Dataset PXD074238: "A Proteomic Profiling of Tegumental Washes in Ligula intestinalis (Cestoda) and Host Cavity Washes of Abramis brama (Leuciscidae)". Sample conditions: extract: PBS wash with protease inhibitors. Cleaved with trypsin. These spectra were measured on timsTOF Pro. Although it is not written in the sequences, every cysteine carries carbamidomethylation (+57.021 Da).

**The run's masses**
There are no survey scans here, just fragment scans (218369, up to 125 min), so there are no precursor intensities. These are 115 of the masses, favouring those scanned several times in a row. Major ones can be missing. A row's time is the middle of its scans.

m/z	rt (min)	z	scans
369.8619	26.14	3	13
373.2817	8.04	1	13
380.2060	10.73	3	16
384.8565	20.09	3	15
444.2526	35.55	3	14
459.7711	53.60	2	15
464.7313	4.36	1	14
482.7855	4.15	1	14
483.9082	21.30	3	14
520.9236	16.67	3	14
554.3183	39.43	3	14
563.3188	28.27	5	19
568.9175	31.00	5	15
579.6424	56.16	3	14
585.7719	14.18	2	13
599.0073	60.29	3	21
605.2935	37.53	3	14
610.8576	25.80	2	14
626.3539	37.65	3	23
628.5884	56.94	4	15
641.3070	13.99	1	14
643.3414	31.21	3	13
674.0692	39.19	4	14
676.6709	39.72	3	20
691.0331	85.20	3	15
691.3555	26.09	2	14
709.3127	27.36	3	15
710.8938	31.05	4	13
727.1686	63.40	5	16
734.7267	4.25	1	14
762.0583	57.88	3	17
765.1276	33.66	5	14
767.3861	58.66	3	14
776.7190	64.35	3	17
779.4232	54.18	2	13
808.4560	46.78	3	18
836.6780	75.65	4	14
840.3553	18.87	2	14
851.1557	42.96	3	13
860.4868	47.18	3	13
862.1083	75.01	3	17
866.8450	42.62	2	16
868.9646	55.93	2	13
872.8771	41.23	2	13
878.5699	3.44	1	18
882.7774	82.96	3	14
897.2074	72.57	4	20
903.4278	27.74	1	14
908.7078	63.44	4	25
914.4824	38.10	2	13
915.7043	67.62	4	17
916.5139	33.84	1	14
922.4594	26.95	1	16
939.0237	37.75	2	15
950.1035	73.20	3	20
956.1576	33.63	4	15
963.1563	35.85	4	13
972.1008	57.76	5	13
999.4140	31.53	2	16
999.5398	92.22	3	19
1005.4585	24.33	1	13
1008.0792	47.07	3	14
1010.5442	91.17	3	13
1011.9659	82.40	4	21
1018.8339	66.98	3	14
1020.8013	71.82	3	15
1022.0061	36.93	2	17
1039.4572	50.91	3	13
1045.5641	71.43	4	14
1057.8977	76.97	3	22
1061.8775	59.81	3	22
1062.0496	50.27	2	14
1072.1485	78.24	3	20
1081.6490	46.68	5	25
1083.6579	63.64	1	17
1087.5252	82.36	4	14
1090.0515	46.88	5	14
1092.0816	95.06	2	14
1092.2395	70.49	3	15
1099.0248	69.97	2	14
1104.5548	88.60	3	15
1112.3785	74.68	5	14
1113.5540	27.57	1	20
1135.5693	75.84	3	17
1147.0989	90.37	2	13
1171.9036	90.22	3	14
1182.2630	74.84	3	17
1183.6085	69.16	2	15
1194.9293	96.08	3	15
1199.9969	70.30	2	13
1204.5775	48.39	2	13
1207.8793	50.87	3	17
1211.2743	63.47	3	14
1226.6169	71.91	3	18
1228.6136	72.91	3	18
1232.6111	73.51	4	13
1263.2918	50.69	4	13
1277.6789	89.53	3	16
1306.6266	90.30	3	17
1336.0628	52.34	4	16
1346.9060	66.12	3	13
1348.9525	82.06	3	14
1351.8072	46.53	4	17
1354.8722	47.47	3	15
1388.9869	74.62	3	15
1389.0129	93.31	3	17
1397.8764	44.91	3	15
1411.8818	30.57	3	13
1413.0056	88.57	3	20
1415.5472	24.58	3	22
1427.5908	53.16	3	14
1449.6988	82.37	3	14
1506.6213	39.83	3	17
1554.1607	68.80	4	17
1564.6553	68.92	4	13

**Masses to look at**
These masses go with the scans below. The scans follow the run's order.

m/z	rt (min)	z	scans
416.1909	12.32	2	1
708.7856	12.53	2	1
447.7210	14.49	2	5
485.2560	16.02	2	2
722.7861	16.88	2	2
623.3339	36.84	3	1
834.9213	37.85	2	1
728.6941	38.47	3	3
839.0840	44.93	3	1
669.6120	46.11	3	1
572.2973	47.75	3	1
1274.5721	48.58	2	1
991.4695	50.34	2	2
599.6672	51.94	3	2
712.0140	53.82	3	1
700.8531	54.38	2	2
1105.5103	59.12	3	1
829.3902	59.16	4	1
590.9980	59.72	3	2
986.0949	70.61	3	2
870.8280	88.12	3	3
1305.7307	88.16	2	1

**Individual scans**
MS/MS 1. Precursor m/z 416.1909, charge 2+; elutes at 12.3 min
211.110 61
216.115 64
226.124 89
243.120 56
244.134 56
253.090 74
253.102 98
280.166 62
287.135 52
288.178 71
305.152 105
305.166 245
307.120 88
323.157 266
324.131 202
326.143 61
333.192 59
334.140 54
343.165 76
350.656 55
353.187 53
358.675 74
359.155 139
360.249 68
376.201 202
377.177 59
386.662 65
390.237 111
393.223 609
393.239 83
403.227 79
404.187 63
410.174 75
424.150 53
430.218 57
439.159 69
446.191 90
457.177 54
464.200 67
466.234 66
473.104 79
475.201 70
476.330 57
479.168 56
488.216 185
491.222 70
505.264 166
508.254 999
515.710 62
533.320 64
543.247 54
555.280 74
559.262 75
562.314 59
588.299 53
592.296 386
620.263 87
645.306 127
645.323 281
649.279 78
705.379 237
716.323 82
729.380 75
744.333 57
Peptide call: DAHDAFR, probability 0.95
Peak identities:
* 305.17 = y2-NH3+
* 323.16 = y5++
* 324.13 = b3+
* 334.14 = DAF internal
* 358.68 = y6++
* 376.20 = y3-NH3+
* 393.22 = y3+
* 439.16 = b4+
* 491.22 = y4-NH3+
* 508.25 = y4+
* 645.31 = y5+

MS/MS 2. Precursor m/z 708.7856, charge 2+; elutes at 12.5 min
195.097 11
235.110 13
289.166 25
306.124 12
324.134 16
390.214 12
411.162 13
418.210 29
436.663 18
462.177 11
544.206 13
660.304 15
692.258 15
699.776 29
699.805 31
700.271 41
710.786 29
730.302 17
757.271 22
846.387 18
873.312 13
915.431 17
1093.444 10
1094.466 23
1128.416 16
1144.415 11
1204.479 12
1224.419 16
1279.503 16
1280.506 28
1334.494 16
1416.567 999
Peptide call: HGESCWNQENR, probability 0.99
Peak identities:
* 289.17 = y2+
* 306.12 = b3-H2O+
* 324.13 = b3+
* 411.16 = b4+
* 418.21 = y3+
* 660.30 = y5+
* 699.78 = parent-H2O++
* 700.27 = parent-NH3++
* 757.27 = b6+
* 846.39 = y6+
* 1093.44 = y8+
* 1128.42 = b9+
* 1204.48 = y9-H2O+
* 1279.50 = y10+
* 1416.57 = parent+

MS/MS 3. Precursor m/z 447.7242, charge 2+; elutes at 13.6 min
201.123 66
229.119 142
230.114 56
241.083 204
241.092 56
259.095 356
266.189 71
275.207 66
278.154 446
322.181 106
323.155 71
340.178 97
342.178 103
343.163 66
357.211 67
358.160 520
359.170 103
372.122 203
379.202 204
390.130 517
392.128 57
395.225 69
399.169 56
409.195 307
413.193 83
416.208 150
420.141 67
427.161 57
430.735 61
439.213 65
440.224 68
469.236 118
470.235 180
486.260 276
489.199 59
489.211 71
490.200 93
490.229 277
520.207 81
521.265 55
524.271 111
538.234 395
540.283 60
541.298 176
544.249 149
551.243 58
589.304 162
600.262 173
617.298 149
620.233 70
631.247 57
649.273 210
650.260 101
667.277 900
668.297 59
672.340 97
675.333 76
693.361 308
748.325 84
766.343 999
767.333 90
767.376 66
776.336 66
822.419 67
Peptide call: KVEEMMK, probability 0.99
Peak identities:
* 201.12 = VE-CO internal
* 229.12 = VE internal
* 278.15 = y2+
* 357.21 = b3+
* 358.16 = VEE internal
* 372.12 = EEM-H2O internal
* 390.13 = EEM internal
* 392.13 = EMM internal
* 409.20 = y3+
* 439.21 = parent-NH3++
* 469.24 = b4-NH3+
* 486.26 = b4+
* 489.20 = VEEM internal
* 538.23 = y4+
* 589.30 = a5+
* 600.26 = b5-NH3+
* 617.30 = b5+
* 649.27 = y5-H2O+
* 650.26 = y5-NH3+
* 667.28 = y5+
* 748.33 = b6+
* 766.34 = y6+

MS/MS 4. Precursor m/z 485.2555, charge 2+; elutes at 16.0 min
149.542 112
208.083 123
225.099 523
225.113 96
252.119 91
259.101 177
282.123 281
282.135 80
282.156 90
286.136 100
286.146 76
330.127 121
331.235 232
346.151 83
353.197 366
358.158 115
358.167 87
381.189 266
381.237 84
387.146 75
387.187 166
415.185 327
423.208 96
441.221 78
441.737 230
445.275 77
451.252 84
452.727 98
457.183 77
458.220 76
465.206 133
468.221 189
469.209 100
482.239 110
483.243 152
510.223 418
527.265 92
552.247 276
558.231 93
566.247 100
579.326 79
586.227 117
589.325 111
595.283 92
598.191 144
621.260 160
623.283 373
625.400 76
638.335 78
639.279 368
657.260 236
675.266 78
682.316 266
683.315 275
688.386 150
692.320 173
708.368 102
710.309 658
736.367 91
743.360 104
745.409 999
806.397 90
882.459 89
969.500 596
Peptide call: SHGVEEALK, probability 0.99
Peak identities:
* 225.10 = b2+
* 282.12 = b3+
* 330.13 = EEA internal
* 331.24 = y3+
* 381.19 = b4+
* 415.19 = GVEE internal
* 441.74 = y8++
* 482.24 = a5+
* 510.22 = b5+
* 589.33 = y5+
* 621.26 = b6-H2O+
* 639.28 = b6+
* 682.32 = a7+
* 688.39 = y6+
* 710.31 = b7+
* 745.41 = y7+
* 882.46 = y8+
* 969.50 = parent+

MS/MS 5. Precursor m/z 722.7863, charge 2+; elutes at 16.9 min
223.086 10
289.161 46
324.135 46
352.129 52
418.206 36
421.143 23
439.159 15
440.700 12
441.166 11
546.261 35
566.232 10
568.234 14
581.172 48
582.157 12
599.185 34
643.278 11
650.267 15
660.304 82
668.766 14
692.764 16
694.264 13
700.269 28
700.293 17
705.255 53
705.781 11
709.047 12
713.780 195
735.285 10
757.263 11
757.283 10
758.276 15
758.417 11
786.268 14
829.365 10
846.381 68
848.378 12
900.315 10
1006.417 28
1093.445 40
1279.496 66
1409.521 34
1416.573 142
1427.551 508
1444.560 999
Compared with scan 2, the neutral mass is about 28.00 Da heavier. Shared peaks include that scan's y2+, y3+, y5+, y6+, y8+ and y10+. Shifted by that mass: scan 2's b3+ to 352.13, b4+ to 439.16.
Peptide call: (+27.99)-HGESCWNQENR, probability 0.90
Peak identities:
* 223.09 = b2+
* 289.16 = y2+
* 324.14 = a3+
* 352.13 = b3+
* 418.21 = y3+
* 421.14 = b4-H2O+
* 439.16 = b4+
* 546.26 = y4+
* 581.17 = b5-H2O+
* 599.19 = b5+
* 643.28 = y5-NH3+
* 660.30 = y5+
* 713.78 = parent-H2O++
* 829.37 = y6-NH3+
* 846.38 = y6+
* 1006.42 = y7+
* 1093.45 = y8+
* 1279.50 = y10+
* 1444.56 = parent+

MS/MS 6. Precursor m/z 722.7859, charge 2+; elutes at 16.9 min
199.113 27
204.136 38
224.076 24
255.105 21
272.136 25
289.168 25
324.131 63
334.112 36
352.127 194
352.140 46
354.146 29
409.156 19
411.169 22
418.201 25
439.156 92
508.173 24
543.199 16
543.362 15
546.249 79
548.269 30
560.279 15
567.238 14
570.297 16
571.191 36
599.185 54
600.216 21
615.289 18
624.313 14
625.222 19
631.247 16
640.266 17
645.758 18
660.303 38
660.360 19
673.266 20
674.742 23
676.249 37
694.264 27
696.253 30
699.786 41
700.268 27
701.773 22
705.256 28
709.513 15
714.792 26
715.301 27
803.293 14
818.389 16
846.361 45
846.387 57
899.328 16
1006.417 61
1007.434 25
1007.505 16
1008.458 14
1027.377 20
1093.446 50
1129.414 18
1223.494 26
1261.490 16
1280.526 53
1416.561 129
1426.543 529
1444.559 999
Same precursor as scan 5 and at about the same time. The peaks in common include scan 5's b4+, b5+, y2+, y3+, y5+, y6+, y7+ and y8+.
Peptide call: (+27.99)-HGESCWNQENR, probability 0.90
Peak identities:
* 272.14 = y2-NH3+
* 289.17 = y2+
* 324.13 = a3+
* 334.11 = b3-H2O+
* 352.13 = b3+
* 418.20 = y3+
* 439.16 = b4+
* 571.19 = a5+
* 599.19 = b5+
* 631.25 = y10-H2O++
* 640.27 = y10++
* 660.30 = y5+
* 846.39 = y6+
* 899.33 = b7+
* 1006.42 = y7+
* 1027.38 = b8+
* 1093.45 = y8+
* 1261.49 = y10-H2O+

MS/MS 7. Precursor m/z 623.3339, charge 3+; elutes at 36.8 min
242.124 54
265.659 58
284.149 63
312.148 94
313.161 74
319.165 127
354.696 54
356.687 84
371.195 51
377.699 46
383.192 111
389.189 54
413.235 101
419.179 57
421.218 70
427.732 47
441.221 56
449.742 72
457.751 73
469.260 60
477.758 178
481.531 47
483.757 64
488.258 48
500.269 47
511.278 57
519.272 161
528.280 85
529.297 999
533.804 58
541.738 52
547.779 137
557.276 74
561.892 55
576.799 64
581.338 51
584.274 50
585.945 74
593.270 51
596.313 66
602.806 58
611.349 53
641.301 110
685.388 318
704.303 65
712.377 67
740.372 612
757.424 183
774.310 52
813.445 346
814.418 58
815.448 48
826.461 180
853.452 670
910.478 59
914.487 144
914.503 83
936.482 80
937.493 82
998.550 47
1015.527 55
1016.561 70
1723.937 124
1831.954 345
Peptide call: GSQRPDVLTTGAGVPIGDK, probability 0.99
Peak identities:
* 312.15 = b6-H2O++
* 319.17 = y3+
* 383.19 = PIGD internal
* 457.75 = y10++
* 477.76 = b9++
* 519.27 = b10-H2O++
* 528.28 = b10++
* 529.30 = y5+
* 547.78 = b11-H2O++
* 611.35 = y6-NH3+
* 641.30 = b6+
* 685.39 = y7+
* 712.38 = a7+
* 740.37 = b7+
* 813.45 = y9+
* 853.45 = b8+
* 914.49 = y10+
* 936.48 = b9-H2O+
* 1015.53 = y11+
* 1723.94 = y17+

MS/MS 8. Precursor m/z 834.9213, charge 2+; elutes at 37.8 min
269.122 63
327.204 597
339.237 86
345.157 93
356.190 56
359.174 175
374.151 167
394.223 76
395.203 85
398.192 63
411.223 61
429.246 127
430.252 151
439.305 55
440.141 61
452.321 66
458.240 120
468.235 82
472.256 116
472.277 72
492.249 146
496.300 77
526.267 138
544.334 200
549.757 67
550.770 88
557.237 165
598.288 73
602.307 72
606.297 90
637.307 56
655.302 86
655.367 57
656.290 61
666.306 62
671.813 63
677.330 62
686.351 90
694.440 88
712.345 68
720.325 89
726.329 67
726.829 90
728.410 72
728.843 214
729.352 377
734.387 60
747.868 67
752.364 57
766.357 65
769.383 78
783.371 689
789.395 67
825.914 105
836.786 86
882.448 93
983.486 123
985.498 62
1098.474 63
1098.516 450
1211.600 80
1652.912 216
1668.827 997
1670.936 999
Peptide call: LVNMLDTVQENQHK, probability 0.99
Peak identities:
* 327.20 = b3+
* 345.16 = VNM internal
* 359.17 = NML internal
* 395.20 = y3-NH3+
* 458.24 = b4+
* 492.25 = y8++
* 526.27 = y4+
* 549.76 = y9++
* 606.30 = y10++
* 637.31 = y5-H2O+
* 671.81 = y11++
* 686.35 = b6+
* 720.33 = y12-NH3++
* 728.84 = y12++
* 766.36 = y6-NH3+
* 769.38 = b7-H2O+
* 783.37 = y6+
* 825.91 = parent-H2O++
* 882.45 = y7+
* 983.49 = y8+
* 1098.52 = y9+
* 1211.60 = y10+
* 1668.83 = parent+

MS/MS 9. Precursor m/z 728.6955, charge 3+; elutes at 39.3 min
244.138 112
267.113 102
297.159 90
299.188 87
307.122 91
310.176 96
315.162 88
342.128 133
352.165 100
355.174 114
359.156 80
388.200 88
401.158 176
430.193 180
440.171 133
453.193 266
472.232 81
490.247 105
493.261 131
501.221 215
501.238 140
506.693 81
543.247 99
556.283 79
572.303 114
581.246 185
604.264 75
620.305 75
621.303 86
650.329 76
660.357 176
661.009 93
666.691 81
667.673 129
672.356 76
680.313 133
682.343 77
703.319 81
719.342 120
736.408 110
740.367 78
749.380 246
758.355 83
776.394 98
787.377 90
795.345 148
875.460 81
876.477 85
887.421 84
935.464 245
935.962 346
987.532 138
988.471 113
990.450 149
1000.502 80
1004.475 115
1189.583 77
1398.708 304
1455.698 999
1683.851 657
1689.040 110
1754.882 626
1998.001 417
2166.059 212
Peptide call: no confident match

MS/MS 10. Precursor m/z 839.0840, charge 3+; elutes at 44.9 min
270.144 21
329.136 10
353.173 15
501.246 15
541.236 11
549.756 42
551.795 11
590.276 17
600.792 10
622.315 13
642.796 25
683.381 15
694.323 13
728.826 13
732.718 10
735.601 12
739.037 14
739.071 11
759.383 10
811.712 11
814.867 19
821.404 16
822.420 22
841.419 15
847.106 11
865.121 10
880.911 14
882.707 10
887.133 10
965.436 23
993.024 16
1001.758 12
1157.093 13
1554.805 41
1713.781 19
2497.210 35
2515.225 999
Peptide call: WN(+0.98)TEDKVSHVSTGGGASLELLEGK, probability 0.35; else WNTEDKVSHVSTGGGASLELLEGK selected as M+1, probability 0.10
Peak identities under the best match:
* 541.24 = b9-NH3++
* 549.76 = b9++
* 590.28 = b10-H2O++
* 642.80 = b11++
* 1554.81 = y16+
* 2515.23 = parent+

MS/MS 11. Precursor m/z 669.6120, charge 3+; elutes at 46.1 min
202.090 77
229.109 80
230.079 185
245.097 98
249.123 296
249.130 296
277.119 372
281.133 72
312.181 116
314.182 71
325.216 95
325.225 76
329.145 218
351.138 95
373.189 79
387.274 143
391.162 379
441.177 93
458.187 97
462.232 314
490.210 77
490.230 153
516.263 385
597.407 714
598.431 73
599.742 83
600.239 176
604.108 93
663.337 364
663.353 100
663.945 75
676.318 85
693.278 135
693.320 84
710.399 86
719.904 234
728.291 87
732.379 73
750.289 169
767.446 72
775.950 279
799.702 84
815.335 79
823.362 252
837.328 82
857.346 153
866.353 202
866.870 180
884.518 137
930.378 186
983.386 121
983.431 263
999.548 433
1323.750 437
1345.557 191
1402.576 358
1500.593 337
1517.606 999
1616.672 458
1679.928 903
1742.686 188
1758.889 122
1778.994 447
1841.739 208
Peptide call: FENVN(+0.98)GFTNCCFGFHR, probability 0.95
Peak identities:
* 249.12 = a2+
* 277.12 = b2+
* 312.18 = y2+
* 329.15 = NVN(+0.98) internal
* 391.16 = b3+
* 458.19 = ENVN(+0.98) internal
* 462.23 = a4+
* 490.23 = b4+
* 516.26 = y4+
* 599.74 = y9++
* 663.34 = y5+
* 663.95 = parent-NH3+++
* 693.28 = y11-NH3++
* 750.29 = y12-H2O++
* 823.36 = y6+
* 857.35 = y14-NH3++
* 930.38 = y15++
* 983.39 = y7+
* 1345.56 = y10+
* 1402.58 = y11+
* 1500.59 = y12-NH3+
* 1517.61 = y12+
* 1616.67 = y13+
* 1841.74 = y15-H2O+

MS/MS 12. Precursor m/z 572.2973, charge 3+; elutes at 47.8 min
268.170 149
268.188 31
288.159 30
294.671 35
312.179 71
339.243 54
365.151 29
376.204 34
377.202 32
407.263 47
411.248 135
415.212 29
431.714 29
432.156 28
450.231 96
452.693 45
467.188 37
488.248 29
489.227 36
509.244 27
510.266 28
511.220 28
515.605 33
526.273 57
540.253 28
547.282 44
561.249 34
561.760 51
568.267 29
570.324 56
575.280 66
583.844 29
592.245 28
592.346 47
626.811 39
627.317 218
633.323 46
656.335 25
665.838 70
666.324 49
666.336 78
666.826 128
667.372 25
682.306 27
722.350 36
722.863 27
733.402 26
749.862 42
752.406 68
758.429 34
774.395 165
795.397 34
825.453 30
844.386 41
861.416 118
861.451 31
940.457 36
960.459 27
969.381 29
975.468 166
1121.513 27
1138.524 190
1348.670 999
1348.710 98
Peptide call: VAPVPLYNSFTDVHR, probability 0.99
Peak identities:
* 268.17 = b3+
* 312.18 = y2+
* 411.25 = y3+
* 488.25 = PLYN internal
* 509.24 = y4-NH3+
* 515.61 = y13+++
* 526.27 = y4+
* 561.25 = y9-NH3++
* 627.32 = y5+
* 665.84 = y11-H2O++
* 666.32 = y11-NH3++
* 666.34 = y11-H2O++ isotope
* 722.35 = PLYNSF internal
* 774.40 = y6+
* 844.39 = y7-NH3+
* 861.42 = y7+
* 975.47 = y8+
* 1121.51 = y9-NH3+
* 1138.52 = y9+
* 1348.67 = y11+

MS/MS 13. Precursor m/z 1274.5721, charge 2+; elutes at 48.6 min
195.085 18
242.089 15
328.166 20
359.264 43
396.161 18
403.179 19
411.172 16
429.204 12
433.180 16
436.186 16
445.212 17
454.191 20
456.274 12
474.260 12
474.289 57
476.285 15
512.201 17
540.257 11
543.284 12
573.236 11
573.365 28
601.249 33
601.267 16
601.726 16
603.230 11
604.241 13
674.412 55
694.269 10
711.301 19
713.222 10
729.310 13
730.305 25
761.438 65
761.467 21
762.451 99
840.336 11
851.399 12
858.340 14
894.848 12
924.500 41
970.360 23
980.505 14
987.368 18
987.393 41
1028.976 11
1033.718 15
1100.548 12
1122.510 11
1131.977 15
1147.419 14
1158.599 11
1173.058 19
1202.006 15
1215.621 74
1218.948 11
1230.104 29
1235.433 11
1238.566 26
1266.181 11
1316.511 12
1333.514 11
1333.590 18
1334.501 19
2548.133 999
Peptide call: SGPTEEQEECSVGAYYSTVDVIK, probability 0.99
Peak identities:
* 359.26 = y3+
* 403.18 = STVD internal
* 454.19 = b5-H2O+
* 456.27 = y4-H2O+
* 474.29 = y4+
* 573.37 = y5+
* 601.25 = b6+
* 674.41 = y6+
* 711.30 = b7-H2O+
* 729.31 = b7+
* 761.44 = y7+
* 840.34 = b8-H2O+
* 858.34 = b8+
* 924.50 = y8+
* 970.36 = b9-NH3+
* 987.39 = b9+
* 1147.42 = b10+
* 1158.60 = y10+
* 1215.62 = y11+
* 1316.51 = b12-NH3+
* 1333.51 = b12+
* 2548.13 = parent+

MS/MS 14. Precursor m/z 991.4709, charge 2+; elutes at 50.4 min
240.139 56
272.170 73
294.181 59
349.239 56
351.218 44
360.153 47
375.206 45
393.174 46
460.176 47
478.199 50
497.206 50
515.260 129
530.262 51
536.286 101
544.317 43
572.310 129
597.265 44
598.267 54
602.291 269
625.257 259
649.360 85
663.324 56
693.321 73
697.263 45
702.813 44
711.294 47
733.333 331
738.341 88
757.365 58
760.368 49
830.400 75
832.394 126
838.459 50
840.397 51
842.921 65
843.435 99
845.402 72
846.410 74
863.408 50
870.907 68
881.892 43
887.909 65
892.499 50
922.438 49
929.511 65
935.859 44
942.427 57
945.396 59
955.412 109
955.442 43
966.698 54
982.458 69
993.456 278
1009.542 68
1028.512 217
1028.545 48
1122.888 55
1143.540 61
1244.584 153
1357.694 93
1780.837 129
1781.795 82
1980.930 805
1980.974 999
Peptide call: YEQGFITDPVVMSPNER, probability 0.99
Peak identities:
* 393.17 = a3+
* 460.18 = b4-H2O+
* 478.20 = b4+
* 515.26 = y4+
* 597.27 = a5+
* 602.29 = y5+
* 625.26 = b5+
* 733.33 = y6+
* 738.34 = b6+
* 832.39 = y7+
* 845.40 = y15++
* 982.46 = parent-H2O++
* 1028.51 = y9+
* 1143.54 = y10+
* 1244.58 = y11+
* 1357.69 = y12+

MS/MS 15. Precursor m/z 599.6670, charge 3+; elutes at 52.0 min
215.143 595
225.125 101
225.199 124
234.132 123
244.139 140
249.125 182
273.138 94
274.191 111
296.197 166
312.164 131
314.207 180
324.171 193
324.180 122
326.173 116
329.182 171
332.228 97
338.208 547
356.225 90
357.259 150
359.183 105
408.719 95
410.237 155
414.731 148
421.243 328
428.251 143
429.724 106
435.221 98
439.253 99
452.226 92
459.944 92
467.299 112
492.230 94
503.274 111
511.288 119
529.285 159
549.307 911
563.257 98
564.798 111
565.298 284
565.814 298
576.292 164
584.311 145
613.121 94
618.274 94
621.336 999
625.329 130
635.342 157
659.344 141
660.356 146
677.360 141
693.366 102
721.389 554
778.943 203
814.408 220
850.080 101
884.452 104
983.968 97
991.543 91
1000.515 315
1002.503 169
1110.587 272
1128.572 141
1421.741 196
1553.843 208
Peptide call: EILTVLQSVHQPTGFK, probability 0.90
Peak identities:
* 215.14 = a2+
* 225.13 = b2-H2O+
* 296.20 = LTV-H2O internal
* 314.21 = LTV internal
* 329.18 = LQS internal
* 338.21 = b3-H2O+
* 428.25 = VLQS internal
* 435.22 = y4-NH3+
* 439.25 = b4-H2O+
* 452.23 = QSVH internal
* 549.31 = y5+
* 564.80 = y10++
* 621.34 = y11++
* 659.34 = y6-H2O+
* 677.36 = y6+
* 721.39 = y13++
* 814.41 = y7+
* 1000.52 = y9+
* 1110.59 = y10-H2O+
* 1128.57 = y10+

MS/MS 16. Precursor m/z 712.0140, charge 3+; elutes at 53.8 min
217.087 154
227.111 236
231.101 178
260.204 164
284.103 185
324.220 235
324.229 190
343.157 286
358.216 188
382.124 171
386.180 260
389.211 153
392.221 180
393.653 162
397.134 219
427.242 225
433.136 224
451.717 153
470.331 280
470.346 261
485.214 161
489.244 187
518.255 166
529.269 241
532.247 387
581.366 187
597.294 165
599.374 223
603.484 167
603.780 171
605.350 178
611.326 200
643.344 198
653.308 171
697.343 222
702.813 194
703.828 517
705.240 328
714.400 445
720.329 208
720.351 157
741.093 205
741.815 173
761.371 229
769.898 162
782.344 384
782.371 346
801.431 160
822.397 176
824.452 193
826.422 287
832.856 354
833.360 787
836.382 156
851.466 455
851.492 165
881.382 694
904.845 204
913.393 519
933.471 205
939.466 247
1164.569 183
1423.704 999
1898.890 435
Peptide call: HVDMLGEMLQEHDEPILK, probability 0.99
Peak identities:
* 324.23 = PIL internal
* 470.33 = y4+
* 581.37 = y5-H2O+
* 599.37 = y5+
* 611.33 = y10++
* 653.31 = b6+
* 714.40 = y6+
* 761.37 = y13-NH3++
* 782.34 = b7+
* 826.42 = y14++
* 832.86 = b14++
* 851.47 = y7+
* 881.38 = b15++
* 913.39 = b8+

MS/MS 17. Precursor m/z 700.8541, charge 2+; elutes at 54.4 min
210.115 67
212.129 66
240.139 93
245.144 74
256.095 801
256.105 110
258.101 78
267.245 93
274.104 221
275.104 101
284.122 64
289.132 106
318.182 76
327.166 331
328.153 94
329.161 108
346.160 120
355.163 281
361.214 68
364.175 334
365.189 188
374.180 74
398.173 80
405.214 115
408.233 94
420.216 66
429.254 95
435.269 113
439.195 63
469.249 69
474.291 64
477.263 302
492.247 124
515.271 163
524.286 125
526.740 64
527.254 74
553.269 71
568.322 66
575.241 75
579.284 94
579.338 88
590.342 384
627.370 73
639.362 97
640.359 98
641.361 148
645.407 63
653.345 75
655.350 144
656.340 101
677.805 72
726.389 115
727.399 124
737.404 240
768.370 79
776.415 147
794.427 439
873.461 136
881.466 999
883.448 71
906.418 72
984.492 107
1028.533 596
Peptide call: ADSVFSGFLIHAH, probability 0.99
Peak identities:
* 256.10 = b3-H2O+
* 274.10 = b3+
* 318.18 = GFL internal
* 346.16 = y3-H2O+
* 355.16 = b4-H2O+
* 364.18 = y3+
* 405.21 = SGFL internal
* 439.20 = FSGF internal
* 477.26 = y4+
* 590.34 = y5+
* 737.40 = y6+
* 794.43 = y7+
* 881.47 = y8+
* 1028.53 = y9+

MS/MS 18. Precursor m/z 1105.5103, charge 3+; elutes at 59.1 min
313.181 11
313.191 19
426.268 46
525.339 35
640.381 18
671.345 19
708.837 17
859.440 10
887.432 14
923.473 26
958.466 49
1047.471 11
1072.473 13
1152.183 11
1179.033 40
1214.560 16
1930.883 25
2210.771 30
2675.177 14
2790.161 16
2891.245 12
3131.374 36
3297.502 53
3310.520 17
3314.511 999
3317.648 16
Peptide call: ALGALVDSCAPGLCPDWDSWDQTKPVDNAR, probability 0.90
Peak identities:
* 313.19 = b4+
* 426.27 = b5+
* 525.34 = b6+
* 671.35 = y6+
* 708.84 = y12++
* 887.43 = b9+
* 958.47 = b10+
* 1179.03 = y20++
* 1214.56 = y21++
* 2675.18 = y23+
* 2790.16 = y24+
* 3314.51 = parent+

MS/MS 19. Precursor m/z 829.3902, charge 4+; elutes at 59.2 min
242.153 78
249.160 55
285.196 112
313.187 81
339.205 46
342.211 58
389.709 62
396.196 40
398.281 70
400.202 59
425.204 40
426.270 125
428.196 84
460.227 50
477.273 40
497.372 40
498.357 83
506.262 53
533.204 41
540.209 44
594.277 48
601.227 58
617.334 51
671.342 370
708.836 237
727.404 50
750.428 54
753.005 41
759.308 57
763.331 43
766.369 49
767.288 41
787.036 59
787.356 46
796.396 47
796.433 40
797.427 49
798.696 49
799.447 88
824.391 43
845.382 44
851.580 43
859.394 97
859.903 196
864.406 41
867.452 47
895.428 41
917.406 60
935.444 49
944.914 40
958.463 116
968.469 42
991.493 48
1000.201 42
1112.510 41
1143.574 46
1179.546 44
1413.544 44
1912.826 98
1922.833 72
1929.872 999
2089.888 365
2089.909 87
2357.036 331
Same neutral mass as scan 18, at another charge and at about the same time. The peaks in common include scan 18's b4+, b5+, b10+, y6+ and y12++.
Peptide call: ALGALVDSCAPGLCPDWDSWDQTKPVDNAR, probability 0.90
Peak identities:
* 242.15 = b3+
* 313.19 = b4+
* 339.21 = APGL internal
* 426.27 = b5+
* 428.20 = PGLC internal
* 506.26 = y9-NH3++
* 601.23 = PDWDS internal
* 671.34 = y6+
* 708.84 = y12++
* 727.40 = b8+
* 766.37 = y13++
* 799.45 = y7+
* 859.39 = y14++
* 859.90 = y14++ isotope
* 958.46 = b10+
* 1143.57 = y10+
* 1912.83 = y16-NH3+
* 1929.87 = y16+
* 2089.91 = y17+
* 2357.04 = y20+

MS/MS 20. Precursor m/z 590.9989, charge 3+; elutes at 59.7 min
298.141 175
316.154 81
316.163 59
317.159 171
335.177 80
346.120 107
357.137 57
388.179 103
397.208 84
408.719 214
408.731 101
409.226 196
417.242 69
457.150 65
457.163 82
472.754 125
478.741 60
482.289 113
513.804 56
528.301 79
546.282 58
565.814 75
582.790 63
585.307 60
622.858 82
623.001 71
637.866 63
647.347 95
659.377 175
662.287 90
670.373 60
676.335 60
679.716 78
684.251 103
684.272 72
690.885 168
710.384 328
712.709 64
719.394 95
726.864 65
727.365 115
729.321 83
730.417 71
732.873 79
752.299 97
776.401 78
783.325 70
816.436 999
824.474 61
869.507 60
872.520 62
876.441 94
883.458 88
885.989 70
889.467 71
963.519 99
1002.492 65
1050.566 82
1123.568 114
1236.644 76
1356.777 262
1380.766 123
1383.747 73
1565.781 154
Peptide call: N(+0.98)SLVLLWKPPVYQGR, probability 0.80
Peak identities:
* 298.14 = b3-H2O+
* 316.15 = b3+
* 397.21 = b4-H2O+
* 408.72 = y7++
* 528.30 = b5+
* 565.81 = y9++
* 585.31 = PPVYQ internal
* 670.37 = y11-NH3++
* 719.39 = y6+
* 816.44 = y7+
* 1356.78 = y11+

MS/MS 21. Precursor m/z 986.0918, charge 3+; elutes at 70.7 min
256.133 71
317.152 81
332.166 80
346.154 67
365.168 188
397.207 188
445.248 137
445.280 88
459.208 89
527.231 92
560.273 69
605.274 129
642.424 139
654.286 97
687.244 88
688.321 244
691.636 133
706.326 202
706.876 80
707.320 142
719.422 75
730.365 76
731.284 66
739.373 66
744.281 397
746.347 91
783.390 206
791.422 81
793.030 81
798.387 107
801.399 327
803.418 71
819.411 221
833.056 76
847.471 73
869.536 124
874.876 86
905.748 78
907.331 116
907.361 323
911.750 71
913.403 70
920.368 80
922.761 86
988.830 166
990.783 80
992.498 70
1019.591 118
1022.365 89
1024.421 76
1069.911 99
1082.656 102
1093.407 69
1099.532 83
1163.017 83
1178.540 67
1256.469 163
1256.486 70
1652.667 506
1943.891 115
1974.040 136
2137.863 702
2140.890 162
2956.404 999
Peptide call: AM(+15.99)ILCTIPDSWPALDYADYGCYCGK, probability 0.99
Peak identities:
* 332.17 = b3+
* 346.15 = y3-H2O+
* 397.21 = PALD internal
* 445.25 = b4+
* 527.23 = y4+
* 560.27 = PALDY internal
* 605.27 = b5+
* 654.29 = PDSWPA internal
* 688.32 = b6-H2O+
* 706.33 = b6+
* 744.28 = y6+
* 801.40 = b7-H2O+
* 819.41 = b7+
* 907.33 = y7+
* 913.40 = y23+++
* 1022.37 = y8+
* 1093.41 = y9+
* 1256.47 = y10+
* 1652.67 = y14+
* 2137.86 = y18+

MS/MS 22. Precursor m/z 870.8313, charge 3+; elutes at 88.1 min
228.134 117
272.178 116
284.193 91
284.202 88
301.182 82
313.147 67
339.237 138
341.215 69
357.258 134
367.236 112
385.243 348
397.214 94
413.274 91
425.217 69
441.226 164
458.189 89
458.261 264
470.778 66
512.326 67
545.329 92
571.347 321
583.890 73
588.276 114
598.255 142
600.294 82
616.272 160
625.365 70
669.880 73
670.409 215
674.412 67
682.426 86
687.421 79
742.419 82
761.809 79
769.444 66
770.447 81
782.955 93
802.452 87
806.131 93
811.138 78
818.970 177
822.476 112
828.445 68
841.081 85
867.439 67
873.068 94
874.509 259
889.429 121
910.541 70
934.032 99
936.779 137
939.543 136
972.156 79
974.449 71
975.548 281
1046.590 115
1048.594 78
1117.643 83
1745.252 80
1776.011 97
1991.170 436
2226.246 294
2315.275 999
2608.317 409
Peptide call: GLLTPGTSLVLLEAQAATGFVIDPVK, probability 0.90
Peak identities:
* 284.19 = b3+
* 367.24 = b4-H2O+
* 385.24 = b4+
* 413.27 = SLVL internal
* 441.23 = y4-NH3+
* 458.26 = y4+
* 571.35 = y5+
* 670.41 = y6+
* 822.48 = b9-H2O+
* 874.51 = y8+
* 934.03 = y18-NH3++
* 939.54 = b10+
* 975.55 = y9+
* 1046.59 = y10+
* 1117.64 = y11+
* 1776.01 = b19-H2O+
* 2226.25 = y22+

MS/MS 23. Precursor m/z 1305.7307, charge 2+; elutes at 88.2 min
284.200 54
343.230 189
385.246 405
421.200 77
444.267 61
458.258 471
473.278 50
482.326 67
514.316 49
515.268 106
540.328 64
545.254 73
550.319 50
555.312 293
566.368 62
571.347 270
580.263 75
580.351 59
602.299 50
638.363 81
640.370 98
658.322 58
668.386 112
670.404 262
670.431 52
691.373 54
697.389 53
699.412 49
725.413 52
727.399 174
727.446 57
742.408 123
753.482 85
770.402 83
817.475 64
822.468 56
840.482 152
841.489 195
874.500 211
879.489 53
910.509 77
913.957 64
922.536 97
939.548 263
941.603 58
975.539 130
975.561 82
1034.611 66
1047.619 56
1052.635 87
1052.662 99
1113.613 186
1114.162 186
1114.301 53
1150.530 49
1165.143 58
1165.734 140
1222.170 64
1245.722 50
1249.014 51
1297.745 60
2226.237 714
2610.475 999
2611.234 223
Same neutral mass as scan 22, in a different charge state and at about the same time. Shared peaks include scan 22's b4+, b10+, y4+, y5+, y6+, y8+, y9+ and y22+.
Peptide call: GLLTPGTSLVLLEAQAATGFVIDPVK, probability 0.99
Peak identities:
* 284.20 = b3+
* 343.23 = y3+
* 385.25 = b4+
* 458.26 = y4+
* 555.31 = PGTSLV internal
* 571.35 = y5+
* 640.37 = b7+
* 670.40 = y6+
* 727.40 = b8+
* 817.48 = y7+
* 822.47 = b9-H2O+
* 840.48 = b9+
* 874.50 = y8+
* 939.55 = b10+
* 975.56 = y9+
* 1034.61 = b11-H2O+
* 1052.64 = b11+
* 1113.61 = y22++
* 1165.73 = b12+
* 2226.24 = y22+
* 2610.48 = parent+

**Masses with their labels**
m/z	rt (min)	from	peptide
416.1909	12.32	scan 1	DAHDAFR
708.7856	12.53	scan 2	HGESCWNQENR
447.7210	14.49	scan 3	KVEEMMK
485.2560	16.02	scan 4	SHGVEEALK
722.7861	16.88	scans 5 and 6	(+27.99)-HGESCWNQENR
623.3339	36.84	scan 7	GSQRPDVLTTGAGVPIGDK
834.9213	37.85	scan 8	LVNMLDTVQENQHK
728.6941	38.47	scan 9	unknown
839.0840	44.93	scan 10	WN(+0.98)TEDKVSHVSTGGGASLELLEGK (only a guess)
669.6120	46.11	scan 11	FENVN(+0.98)GFTNCCFGFHR
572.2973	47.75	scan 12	VAPVPLYNSFTDVHR
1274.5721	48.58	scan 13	SGPTEEQEECSVGAYYSTVDVIK
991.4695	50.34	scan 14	YEQGFITDPVVMSPNER
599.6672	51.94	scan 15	EILTVLQSVHQPTGFK
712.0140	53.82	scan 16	HVDMLGEMLQEHDEPILK
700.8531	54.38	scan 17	ADSVFSGFLIHAH
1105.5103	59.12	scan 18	ALGALVDSCAPGLCPDWDSWDQTKPVDNAR
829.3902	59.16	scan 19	ALGALVDSCAPGLCPDWDSWDQTKPVDNAR
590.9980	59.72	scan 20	N(+0.98)SLVLLWKPPVYQGR (uncertain)
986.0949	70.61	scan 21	AM(+15.99)ILCTIPDSWPALDYADYGCYCGK
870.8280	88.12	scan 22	GLLTPGTSLVLLEAQAATGFVIDPVK
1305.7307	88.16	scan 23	GLLTPGTSLVLLEAQAATGFVIDPVK